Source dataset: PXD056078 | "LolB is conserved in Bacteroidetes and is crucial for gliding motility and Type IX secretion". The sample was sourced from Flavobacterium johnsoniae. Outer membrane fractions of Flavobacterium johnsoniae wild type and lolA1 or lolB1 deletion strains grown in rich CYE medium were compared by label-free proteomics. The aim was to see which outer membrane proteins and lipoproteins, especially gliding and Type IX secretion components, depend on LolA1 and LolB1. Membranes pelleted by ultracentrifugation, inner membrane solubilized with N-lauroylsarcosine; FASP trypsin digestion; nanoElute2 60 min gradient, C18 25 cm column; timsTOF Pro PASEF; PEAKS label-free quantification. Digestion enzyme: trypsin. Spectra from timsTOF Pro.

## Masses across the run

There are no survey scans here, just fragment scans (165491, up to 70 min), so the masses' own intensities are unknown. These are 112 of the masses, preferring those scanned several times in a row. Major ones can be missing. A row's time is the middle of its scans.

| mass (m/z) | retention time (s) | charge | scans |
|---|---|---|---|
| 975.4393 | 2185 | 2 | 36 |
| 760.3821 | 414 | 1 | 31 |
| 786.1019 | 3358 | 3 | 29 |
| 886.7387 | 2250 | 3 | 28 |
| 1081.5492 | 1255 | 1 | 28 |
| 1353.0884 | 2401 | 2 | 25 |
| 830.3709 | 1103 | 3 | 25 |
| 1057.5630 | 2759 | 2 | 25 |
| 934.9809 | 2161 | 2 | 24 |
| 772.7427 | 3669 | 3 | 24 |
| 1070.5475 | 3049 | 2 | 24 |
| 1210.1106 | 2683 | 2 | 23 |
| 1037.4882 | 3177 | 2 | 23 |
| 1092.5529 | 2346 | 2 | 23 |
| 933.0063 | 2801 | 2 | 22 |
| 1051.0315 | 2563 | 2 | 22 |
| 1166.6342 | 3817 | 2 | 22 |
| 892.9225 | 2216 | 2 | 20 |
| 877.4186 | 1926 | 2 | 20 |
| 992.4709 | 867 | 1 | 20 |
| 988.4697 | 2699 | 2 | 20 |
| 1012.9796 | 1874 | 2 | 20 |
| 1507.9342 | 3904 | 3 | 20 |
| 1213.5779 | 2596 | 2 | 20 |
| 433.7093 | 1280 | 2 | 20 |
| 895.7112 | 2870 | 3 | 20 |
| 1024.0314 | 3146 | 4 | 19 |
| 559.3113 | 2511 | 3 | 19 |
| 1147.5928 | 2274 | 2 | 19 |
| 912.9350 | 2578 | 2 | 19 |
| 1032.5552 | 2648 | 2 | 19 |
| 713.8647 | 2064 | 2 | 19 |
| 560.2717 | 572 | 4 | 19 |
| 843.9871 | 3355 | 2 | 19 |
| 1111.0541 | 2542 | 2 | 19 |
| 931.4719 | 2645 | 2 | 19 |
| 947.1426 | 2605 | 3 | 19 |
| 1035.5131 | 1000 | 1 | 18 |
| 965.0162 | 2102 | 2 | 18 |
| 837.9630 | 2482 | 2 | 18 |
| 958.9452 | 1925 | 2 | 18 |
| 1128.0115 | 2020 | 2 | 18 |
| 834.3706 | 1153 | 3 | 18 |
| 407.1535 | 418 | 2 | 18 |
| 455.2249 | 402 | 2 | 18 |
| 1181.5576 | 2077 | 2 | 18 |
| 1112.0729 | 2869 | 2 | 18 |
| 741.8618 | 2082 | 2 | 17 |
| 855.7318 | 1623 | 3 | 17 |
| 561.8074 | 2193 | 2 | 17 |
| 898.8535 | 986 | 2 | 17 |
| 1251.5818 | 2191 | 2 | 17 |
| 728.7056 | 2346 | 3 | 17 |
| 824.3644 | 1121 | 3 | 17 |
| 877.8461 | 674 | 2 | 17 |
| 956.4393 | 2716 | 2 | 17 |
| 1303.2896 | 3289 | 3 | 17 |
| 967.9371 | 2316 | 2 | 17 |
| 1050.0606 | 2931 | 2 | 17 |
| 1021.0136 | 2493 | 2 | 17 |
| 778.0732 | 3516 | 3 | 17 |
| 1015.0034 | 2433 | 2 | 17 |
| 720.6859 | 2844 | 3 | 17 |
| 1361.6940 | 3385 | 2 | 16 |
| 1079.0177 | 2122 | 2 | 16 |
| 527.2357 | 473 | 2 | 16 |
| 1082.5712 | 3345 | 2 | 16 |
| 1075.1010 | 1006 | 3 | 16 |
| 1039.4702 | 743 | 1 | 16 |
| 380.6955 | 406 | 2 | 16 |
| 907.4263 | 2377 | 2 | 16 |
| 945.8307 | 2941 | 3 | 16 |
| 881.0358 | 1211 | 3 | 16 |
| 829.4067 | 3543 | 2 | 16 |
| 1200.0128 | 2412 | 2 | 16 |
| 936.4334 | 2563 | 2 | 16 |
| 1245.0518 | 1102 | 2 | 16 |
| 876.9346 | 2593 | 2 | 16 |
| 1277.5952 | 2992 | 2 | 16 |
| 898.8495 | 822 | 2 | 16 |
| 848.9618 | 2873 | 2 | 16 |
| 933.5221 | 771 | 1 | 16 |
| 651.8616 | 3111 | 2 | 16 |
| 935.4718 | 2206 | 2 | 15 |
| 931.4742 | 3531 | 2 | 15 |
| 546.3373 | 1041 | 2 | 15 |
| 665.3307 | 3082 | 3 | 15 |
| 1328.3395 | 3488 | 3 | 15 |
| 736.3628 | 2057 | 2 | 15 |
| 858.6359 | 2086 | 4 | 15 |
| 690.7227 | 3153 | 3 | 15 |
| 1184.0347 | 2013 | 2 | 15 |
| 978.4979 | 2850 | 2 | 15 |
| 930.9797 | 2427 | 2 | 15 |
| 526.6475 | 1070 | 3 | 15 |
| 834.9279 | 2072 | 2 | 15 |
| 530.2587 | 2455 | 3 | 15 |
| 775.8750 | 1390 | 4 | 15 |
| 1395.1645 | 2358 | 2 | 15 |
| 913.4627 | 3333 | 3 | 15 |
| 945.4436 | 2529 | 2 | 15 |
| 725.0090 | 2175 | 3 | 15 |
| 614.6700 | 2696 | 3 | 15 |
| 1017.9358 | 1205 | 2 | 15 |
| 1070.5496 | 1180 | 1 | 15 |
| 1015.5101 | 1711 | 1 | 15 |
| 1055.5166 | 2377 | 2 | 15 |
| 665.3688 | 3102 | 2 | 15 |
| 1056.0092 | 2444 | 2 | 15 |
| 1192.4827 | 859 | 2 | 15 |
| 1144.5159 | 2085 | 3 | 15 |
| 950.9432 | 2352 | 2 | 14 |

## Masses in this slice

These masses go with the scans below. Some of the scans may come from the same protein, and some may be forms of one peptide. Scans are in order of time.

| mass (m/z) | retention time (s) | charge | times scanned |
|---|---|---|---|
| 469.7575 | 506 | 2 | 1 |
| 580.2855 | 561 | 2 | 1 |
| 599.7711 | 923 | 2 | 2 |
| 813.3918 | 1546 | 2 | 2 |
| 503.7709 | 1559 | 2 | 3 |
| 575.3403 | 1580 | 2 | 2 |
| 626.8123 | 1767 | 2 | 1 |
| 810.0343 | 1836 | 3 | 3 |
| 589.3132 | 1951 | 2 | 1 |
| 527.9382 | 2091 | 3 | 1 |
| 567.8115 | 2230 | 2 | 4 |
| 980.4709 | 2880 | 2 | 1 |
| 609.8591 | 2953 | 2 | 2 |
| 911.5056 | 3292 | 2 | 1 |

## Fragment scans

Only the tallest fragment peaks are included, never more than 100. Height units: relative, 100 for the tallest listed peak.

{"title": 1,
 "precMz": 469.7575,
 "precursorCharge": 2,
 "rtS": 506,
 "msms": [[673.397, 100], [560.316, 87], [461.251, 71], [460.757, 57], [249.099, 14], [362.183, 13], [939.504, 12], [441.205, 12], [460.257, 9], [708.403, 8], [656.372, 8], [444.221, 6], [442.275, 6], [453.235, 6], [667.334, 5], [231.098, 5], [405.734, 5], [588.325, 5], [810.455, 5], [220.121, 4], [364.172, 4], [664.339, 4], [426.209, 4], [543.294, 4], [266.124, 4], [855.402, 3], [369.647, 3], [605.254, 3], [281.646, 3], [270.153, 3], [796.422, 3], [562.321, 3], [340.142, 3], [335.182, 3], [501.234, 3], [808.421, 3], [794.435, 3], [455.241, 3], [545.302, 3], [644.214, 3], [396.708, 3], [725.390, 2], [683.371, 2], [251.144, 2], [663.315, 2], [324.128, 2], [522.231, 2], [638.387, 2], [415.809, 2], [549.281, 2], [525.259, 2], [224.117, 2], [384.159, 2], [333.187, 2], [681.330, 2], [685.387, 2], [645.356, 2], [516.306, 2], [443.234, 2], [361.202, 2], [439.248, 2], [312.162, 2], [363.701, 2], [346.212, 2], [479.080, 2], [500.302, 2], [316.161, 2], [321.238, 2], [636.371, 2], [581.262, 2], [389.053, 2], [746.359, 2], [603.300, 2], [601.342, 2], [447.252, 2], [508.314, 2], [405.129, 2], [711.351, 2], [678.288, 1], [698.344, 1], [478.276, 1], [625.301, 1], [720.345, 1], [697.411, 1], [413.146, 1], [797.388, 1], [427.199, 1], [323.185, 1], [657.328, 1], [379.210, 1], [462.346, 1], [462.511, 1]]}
Assigned peaks:
y3	333.187
y5	560.316
y6	673.397
y7	810.455
y7(2+)	405.734
b2	266.124
b3	379.210
b4	478.276
y3-NH3	316.161
y4-H2O	443.234
y4-NH3	444.221
y6-NH3	656.372
b2-NH3	249.099
b3-NH3	362.183
b5-H2O	588.325
precursor-H2O(2+)	460.757
Peptide candidates:
1. QHIVQTGR, probable, 90%
Source protein: Exodeoxyribonuclease 7 large subunit (Fjoh_3775, A5FDD2)

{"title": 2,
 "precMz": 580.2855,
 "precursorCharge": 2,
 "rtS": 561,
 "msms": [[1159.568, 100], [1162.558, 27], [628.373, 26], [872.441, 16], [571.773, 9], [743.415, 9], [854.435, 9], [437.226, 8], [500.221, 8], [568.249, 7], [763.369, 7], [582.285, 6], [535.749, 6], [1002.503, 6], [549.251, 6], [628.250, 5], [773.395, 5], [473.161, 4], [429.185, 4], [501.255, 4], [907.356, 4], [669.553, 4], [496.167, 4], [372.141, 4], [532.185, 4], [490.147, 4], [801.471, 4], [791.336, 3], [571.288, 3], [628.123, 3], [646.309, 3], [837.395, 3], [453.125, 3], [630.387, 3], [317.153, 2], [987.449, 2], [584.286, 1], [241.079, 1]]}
Assigned peaks:
y5	628.373
y7	872.441
b5	532.185
y7-H2O	854.435
Peptide candidates:
1. ASEEDPKVER, probable, 90%
Source protein: Helicase ATP-binding domain-containing protein (Fjoh_2695, A5FGG0)

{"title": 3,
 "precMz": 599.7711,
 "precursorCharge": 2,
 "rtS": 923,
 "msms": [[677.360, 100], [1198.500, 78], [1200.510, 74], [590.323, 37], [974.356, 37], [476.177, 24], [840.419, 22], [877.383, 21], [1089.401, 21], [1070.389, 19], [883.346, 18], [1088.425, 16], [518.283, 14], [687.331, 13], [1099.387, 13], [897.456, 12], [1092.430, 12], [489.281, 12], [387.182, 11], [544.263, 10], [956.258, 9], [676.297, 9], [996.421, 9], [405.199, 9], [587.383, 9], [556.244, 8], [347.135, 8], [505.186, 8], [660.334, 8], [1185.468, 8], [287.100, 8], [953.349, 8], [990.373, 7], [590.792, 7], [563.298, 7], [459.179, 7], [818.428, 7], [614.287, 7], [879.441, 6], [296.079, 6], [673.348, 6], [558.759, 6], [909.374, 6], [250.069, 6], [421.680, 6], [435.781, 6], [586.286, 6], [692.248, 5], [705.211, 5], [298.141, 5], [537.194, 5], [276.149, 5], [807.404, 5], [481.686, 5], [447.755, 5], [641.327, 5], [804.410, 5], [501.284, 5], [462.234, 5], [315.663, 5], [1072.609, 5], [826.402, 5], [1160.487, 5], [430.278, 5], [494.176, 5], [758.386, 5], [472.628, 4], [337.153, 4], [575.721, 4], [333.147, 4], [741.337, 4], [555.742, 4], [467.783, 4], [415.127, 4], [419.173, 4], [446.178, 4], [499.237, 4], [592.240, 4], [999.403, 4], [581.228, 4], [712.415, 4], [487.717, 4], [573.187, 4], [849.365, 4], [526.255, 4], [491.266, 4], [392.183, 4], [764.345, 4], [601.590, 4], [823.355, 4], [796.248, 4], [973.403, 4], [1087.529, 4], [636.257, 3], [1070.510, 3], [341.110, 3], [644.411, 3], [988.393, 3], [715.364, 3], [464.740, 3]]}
Assigned peaks:
y4	489.281
y5	590.323
y6	677.360
y7	840.419
y8	897.456
b8	823.355
y6-NH3	660.334
y8-H2O	879.441
b4-H2O	341.110
b7-H2O	692.248
Peptide candidates:
1. EGDGYSTLNSR, secure, 99%
Source protein: Exodeoxyribonuclease 7 large subunit (Fjoh_3775, A5FDD2)

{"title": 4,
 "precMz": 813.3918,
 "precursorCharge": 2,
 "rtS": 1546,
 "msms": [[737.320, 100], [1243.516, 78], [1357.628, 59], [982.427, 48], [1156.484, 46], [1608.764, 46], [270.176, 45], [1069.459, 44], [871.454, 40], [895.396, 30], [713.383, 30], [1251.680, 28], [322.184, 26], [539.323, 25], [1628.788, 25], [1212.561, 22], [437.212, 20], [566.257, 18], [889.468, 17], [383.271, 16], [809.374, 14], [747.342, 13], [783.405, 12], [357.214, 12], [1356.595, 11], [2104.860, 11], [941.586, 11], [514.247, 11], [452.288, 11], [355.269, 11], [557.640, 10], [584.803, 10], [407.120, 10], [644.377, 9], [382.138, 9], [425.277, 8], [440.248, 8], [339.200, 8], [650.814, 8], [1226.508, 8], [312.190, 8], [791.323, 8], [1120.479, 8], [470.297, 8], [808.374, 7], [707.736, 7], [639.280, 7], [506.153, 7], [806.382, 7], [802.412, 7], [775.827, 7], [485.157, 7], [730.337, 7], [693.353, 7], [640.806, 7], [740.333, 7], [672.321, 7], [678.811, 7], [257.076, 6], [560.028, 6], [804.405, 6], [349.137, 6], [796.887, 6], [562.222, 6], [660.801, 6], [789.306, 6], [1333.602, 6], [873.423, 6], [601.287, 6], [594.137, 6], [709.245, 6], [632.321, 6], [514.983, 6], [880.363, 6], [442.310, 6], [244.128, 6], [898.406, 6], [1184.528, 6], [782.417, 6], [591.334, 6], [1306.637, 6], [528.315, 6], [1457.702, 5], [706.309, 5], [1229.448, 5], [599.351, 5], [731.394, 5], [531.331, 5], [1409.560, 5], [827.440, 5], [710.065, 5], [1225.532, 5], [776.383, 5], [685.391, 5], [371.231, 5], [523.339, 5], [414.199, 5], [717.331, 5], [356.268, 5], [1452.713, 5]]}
Assigned peaks:
y2	322.184
y3	437.212
y4	566.257
y6	737.320
y7	808.374
y8	895.396
y9	982.427
y10	1069.459
y11	1156.484
y12	1243.516
y13	1356.595
y13(2+)	678.811
b3	270.176
b4	383.271
b5	470.297
b8	731.394
b10	889.468
y7-NH3	791.323
y12-H2O	1225.532
y12-NH3	1226.508
b5-H2O	452.288
b6-H2O	539.323
b8-H2O	713.383
b10-H2O	871.454
a4	355.269
int(SSSS)	349.137
int(AVIS)	371.231
Peptide candidates:
1. VAVISSSSSAGNEDFR, secure, 99%
Source protein: Exodeoxyribonuclease 7 large subunit (Fjoh_3775, A5FDD2)

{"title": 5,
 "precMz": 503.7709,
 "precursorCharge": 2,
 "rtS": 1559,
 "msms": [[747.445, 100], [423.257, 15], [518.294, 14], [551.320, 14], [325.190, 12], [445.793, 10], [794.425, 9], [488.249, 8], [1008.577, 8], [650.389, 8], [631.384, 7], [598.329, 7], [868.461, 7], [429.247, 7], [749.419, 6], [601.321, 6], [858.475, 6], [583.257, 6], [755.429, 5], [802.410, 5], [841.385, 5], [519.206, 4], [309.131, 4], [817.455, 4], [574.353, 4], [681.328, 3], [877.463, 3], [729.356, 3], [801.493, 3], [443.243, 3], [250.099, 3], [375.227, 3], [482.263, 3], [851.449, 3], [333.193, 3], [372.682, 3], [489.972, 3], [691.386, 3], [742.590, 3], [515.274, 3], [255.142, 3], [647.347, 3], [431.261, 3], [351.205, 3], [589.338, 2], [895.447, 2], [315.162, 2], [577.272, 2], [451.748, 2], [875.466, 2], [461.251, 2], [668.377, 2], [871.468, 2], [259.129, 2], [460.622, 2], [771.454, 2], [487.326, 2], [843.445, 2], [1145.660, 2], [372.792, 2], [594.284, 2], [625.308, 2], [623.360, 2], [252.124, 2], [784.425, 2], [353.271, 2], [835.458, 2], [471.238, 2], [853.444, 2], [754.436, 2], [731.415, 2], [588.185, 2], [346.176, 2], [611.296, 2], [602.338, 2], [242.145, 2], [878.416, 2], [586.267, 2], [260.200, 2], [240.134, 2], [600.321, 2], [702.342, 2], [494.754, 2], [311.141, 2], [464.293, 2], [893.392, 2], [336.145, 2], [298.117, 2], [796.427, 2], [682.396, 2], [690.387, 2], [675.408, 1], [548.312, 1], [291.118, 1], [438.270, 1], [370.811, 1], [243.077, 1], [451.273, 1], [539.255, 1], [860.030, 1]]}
Assigned peaks:
y2	260.200
y3	423.257
y4	551.320
y5	650.389
y6	747.445
y7-NH3	858.475
b2-NH3	243.077
int(QPV)	325.190
int(PVQY)	488.249
Peptide candidates:
1. MQPVQYIK, probable, 85%
Source protein: Exodeoxyribonuclease 7 large subunit (Fjoh_3775, A5FDD2)

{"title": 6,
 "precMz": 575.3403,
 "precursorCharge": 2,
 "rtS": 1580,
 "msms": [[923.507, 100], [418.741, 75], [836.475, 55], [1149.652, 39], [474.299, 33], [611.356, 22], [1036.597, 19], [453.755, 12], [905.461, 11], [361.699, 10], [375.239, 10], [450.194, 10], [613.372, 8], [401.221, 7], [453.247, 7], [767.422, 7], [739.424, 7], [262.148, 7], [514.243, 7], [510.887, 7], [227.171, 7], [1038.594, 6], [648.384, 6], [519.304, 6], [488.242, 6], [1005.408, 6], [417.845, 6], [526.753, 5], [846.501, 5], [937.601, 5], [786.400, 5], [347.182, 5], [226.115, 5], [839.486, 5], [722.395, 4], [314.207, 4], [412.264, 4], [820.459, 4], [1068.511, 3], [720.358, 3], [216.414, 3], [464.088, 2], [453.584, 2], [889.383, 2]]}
Assigned peaks:
y2	262.148
y3	375.239
y4	474.299
y5	611.356
y6	739.424
y7	836.475
y7(2+)	418.741
y8	923.507
y9	1036.597
b2	227.171
b3	314.207
y6-NH3	722.395
y6-NH3(2+)	361.699
y8-H2O(2+)	453.247
Peptide candidates:
1. LLSPQHVLSR, secure, 99%
Source protein: Exodeoxyribonuclease 7 large subunit (Fjoh_3775, A5FDD2)

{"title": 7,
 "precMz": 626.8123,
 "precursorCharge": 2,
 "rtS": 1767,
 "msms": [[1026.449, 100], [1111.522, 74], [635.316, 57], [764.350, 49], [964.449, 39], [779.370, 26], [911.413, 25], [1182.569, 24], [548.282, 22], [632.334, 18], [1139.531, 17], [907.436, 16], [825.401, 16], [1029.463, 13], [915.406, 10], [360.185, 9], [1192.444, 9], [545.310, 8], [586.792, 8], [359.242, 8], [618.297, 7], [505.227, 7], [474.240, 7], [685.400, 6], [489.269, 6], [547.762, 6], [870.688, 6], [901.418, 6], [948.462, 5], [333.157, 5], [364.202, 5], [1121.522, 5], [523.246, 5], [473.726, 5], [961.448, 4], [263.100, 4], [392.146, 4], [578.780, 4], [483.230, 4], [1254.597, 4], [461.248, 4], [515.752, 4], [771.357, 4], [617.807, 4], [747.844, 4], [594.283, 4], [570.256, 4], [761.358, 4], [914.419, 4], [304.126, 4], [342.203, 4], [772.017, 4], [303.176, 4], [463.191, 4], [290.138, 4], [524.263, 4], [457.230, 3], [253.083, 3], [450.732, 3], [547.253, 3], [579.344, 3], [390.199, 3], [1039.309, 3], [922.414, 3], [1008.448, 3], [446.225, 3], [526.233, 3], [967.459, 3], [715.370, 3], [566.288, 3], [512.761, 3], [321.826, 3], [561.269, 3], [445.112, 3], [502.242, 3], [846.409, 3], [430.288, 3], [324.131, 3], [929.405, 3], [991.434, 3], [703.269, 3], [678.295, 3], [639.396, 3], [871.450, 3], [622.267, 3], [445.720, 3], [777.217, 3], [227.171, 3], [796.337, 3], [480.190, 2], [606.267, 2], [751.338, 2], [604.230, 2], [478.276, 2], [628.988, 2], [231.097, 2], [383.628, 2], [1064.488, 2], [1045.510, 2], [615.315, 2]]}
Assigned peaks:
y2	303.176
y4	461.248
y5	548.282
y6	635.316
y7	764.350
y8	911.413
y9	1026.449
y10	1139.531
b2	227.171
b3	342.203
b4	489.269
y9-H2O	1008.448
y10-H2O	1121.522
y10-H2O(2+)	561.269
precursor-H2O(2+)	617.807
precursor-NH3(2+)	618.297
int(DFE)	392.146
int(LDFE)	505.227
Peptide candidates:
1. ILDFESSTGQR, secure, 99%
Source protein: Exodeoxyribonuclease 7 large subunit (Fjoh_3775, A5FDD2)
Probable co-eluting peptide: AAFGQM(ox)SDAALR, charge 2, m/z 627.30; its peaks: y3 359.242, b6 622.267, y6 632.334, y7 779.370, y9 964.449, y10 1111.522

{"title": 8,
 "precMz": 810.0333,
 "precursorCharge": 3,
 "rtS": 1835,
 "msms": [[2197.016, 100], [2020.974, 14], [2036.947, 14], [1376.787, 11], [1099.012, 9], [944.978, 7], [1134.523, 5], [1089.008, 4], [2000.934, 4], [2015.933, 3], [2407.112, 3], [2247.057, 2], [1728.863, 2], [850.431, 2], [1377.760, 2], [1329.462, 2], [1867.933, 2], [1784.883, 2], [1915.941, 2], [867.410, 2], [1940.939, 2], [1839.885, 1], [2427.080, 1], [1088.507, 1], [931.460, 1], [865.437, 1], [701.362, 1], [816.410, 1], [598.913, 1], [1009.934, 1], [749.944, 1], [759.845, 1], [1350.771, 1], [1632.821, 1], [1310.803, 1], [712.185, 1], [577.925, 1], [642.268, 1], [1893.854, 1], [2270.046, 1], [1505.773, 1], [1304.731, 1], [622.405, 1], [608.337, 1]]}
Assigned peaks: none
Peptide candidates: not identified

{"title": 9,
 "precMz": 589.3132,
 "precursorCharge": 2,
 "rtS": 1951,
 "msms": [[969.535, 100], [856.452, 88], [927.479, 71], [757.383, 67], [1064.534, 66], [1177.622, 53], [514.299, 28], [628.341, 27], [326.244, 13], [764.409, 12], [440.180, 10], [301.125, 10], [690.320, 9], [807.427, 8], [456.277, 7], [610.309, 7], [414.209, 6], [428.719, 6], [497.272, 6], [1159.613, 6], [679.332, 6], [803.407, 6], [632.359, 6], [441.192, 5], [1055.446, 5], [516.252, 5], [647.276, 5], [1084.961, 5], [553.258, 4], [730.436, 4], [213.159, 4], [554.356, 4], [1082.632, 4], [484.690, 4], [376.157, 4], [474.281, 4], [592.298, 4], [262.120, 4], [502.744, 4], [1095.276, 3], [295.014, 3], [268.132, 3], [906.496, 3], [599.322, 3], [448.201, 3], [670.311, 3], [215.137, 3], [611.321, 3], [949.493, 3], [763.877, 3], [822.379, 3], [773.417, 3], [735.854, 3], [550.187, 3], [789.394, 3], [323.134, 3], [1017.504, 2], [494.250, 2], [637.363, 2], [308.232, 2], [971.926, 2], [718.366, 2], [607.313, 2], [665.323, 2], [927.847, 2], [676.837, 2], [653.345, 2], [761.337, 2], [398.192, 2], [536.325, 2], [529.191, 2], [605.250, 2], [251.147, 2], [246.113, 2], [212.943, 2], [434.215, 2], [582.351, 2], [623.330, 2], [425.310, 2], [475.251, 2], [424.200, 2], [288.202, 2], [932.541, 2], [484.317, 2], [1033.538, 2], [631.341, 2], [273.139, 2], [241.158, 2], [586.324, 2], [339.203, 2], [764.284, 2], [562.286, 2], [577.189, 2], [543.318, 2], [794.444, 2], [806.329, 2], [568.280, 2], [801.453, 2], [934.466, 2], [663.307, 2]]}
Assigned peaks:
y6	764.409
y7	927.479
y8	1064.534
b2	251.147
b3	414.209
b5	690.320
b6	803.407
b8(2+)	516.252
precursor	1177.622
int(YFE)	440.180
int(YFEL)	553.258
Peptide candidates:
1. IHYFELVEK, probable, 85%
Source protein: Exodeoxyribonuclease 7 large subunit (Fjoh_3775, A5FDD2)

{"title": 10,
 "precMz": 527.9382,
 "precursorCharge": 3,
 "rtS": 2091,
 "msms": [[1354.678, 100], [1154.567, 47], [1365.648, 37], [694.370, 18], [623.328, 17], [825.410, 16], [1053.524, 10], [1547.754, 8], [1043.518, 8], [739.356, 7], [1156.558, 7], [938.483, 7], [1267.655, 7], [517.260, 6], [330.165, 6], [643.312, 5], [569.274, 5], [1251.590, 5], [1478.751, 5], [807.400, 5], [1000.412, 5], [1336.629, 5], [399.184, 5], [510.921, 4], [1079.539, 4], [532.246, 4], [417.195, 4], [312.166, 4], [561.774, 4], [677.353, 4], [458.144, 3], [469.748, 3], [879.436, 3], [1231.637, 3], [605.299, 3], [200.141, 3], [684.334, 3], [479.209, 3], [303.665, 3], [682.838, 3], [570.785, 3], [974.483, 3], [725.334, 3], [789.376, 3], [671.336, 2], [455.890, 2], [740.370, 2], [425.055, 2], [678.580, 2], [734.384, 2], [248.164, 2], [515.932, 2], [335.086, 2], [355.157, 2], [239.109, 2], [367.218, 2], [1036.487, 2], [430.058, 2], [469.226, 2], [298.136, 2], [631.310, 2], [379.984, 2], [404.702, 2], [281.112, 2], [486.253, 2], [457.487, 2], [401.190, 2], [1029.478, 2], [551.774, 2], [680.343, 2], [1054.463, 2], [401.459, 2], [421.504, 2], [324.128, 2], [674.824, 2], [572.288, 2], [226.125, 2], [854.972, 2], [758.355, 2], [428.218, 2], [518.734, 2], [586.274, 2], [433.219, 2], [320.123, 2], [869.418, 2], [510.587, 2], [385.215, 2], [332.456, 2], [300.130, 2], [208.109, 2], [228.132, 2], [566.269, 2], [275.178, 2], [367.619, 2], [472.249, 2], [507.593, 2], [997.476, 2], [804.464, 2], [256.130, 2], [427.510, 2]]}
Assigned peaks:
y2	248.164
y3	385.215
y5	623.328
y5(2+)	312.166
y6	694.370
y7	825.410
y8	938.483
y8(2+)	469.748
y9	1053.524
y10	1154.567
y11	1267.655
y12	1354.678
y13(2+)	734.384
b2	228.132
y7-H2O	807.400
y9-NH3	1036.487
y10-NH3(2+)	569.274
b3-NH3	298.136
b7-NH3	740.370
b10-NH3	1079.539
a2	200.141
int(ITD)	330.165
Peptide candidates:
1. NISITDLMAHTHTK, secure, 99%
Source protein: Exodeoxyribonuclease 7 large subunit (Fjoh_3775, A5FDD2)

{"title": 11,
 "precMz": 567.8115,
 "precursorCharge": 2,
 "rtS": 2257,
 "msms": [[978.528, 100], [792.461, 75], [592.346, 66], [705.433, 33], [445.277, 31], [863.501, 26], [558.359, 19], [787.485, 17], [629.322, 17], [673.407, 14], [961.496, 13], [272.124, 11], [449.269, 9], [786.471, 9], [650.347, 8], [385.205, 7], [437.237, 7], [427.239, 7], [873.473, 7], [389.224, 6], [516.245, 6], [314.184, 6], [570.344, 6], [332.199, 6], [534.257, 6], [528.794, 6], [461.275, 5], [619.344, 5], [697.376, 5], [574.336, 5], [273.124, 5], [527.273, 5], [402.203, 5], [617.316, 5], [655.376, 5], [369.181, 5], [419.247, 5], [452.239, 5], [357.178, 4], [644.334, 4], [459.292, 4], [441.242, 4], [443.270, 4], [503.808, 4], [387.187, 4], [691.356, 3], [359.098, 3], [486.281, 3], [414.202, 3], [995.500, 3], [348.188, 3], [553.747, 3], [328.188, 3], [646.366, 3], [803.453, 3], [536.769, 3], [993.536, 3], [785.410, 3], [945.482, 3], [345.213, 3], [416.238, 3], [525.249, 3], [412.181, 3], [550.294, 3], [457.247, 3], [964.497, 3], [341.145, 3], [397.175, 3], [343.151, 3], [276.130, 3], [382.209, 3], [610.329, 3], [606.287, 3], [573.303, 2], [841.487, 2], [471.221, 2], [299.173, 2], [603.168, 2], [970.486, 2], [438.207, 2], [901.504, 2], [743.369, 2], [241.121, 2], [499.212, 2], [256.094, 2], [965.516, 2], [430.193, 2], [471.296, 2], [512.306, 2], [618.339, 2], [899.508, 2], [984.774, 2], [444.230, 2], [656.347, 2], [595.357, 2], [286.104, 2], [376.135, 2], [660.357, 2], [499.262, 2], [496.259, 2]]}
Assigned peaks:
y4	445.277
y5	592.346
y6	705.433
y7	792.461
y8	863.501
y9	978.528
b3	272.124
b5	430.193
y3-H2O	314.184
y9-NH3	961.496
b5-H2O	412.181
int(LQG)	299.173
int(DASI)	387.187
int(SIFL)	461.275
Peptide candidates:
1. GVDASIFLQGK, secure, 99%
Source protein: DUF6249 domain-containing protein (SAMN05444388_101807, A0A1M5HCP2)

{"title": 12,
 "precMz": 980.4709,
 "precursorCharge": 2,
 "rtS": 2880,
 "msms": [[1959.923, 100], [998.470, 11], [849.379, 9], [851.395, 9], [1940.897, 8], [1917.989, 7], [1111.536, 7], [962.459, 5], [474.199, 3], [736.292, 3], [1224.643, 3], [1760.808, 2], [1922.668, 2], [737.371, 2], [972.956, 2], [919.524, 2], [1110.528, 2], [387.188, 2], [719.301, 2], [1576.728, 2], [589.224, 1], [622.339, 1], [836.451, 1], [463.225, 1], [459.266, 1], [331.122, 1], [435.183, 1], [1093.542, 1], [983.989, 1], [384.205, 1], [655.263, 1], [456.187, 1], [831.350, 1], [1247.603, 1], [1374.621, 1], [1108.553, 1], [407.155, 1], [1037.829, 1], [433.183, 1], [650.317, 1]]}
Assigned peaks:
y4	459.266
y5	622.339
y7	851.395
y8	998.470
y9	1111.536
y10	1224.643
b6	474.199
b7	589.224
b8	736.292
b9	849.379
b10	962.459
y9-H2O	1093.542
b6-H2O	456.187
b9-H2O	831.350
precursor	1959.923
Peptide candidates:
1. GGGSQSDFLIFDNYNIGR, probable, 90%
Source protein: Exodeoxyribonuclease 7 large subunit (Fjoh_3775, A5FDD2)

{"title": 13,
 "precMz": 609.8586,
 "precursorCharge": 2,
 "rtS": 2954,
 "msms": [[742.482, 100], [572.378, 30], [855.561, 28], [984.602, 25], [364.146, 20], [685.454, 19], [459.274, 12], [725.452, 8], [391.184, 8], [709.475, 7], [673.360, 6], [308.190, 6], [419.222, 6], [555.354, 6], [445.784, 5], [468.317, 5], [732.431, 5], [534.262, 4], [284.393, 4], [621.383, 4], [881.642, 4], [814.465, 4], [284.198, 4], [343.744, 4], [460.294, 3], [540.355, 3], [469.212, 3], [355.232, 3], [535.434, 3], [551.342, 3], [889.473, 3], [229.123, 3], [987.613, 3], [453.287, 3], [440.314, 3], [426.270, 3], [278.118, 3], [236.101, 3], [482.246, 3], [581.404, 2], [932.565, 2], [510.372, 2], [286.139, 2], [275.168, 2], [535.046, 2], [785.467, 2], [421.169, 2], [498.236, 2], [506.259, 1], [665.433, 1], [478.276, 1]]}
Assigned peaks:
y2	275.168
y5	572.378
y6	685.454
y7	742.482
y8	855.561
y9	984.602
b3	364.146
b5	534.262
y5-NH3	555.354
y7-NH3	725.452
a5	506.259
int(GILA)	355.232
int(LALQ)	426.270
Peptide candidates:
1. SFELGILALQK, secure, 99%
Source protein: Exodeoxyribonuclease 7 large subunit (Fjoh_3775, A5FDD2)

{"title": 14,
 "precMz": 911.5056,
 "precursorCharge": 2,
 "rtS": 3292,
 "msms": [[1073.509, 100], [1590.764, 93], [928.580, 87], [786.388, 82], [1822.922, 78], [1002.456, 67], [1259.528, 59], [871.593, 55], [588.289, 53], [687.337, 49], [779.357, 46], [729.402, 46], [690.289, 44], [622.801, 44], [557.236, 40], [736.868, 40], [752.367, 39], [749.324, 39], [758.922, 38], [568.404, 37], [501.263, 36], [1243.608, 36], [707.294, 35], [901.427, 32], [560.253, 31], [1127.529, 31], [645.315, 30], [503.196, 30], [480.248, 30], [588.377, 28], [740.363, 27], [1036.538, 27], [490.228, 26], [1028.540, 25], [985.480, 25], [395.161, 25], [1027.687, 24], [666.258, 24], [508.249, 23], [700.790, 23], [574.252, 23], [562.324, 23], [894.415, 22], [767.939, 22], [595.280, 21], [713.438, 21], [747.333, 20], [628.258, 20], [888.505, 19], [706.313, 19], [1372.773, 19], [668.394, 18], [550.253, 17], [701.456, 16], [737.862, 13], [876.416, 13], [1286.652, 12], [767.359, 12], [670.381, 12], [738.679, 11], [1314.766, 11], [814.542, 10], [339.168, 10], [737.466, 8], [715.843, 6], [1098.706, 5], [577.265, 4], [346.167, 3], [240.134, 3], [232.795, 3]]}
Assigned peaks: none
Peptide candidates: no confident match

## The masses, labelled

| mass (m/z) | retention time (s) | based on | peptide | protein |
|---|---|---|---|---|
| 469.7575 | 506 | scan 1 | QHIVQTGR | Exodeoxyribonuclease 7 large subunit (A5FDD2) |
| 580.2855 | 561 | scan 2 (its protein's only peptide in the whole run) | ASEEDPKVER | Helicase ATP-binding domain-containing protein (A5FGG0) (rests on one peptide) |
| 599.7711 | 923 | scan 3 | EGDGYSTLNSR | Exodeoxyribonuclease 7 large subunit (A5FDD2) |
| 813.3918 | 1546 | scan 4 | VAVISSSSSAGNEDFR | Exodeoxyribonuclease 7 large subunit (A5FDD2) |
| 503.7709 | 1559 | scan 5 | MQPVQYIK | Exodeoxyribonuclease 7 large subunit (A5FDD2) |
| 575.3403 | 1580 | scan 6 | LLSPQHVLSR | Exodeoxyribonuclease 7 large subunit (A5FDD2) |
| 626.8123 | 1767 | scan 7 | ILDFESSTGQR | Exodeoxyribonuclease 7 large subunit (A5FDD2) |
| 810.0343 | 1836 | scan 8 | not assigned | - |
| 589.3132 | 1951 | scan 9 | IHYFELVEK | Exodeoxyribonuclease 7 large subunit (A5FDD2) |
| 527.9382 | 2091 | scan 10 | NISITDLMAHTHTK | Exodeoxyribonuclease 7 large subunit (A5FDD2) |
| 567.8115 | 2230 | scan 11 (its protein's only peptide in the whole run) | GVDASIFLQGK | DUF6249 domain-containing protein (A0A1M5HCP2) (rests on one peptide) |
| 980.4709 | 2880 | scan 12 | GGGSQSDFLIFDNYNIGR | Exodeoxyribonuclease 7 large subunit (A5FDD2) |
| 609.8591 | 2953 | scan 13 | SFELGILALQK | Exodeoxyribonuclease 7 large subunit (A5FDD2) |
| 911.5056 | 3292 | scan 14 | not assigned | - |

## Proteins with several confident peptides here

- Scans 1, 3, 4, 5, 6, 7, 9, 10, 12 and 13: 10 peptides of Exodeoxyribonuclease 7 large subunit (Fjoh_3775, A5FDD2). These scans cover residues 1-8, 46-54, 77-87, 145-155, 165-180, 232-249, 267-280, 295-305, 349-356 and 419-428 of its 478 residues.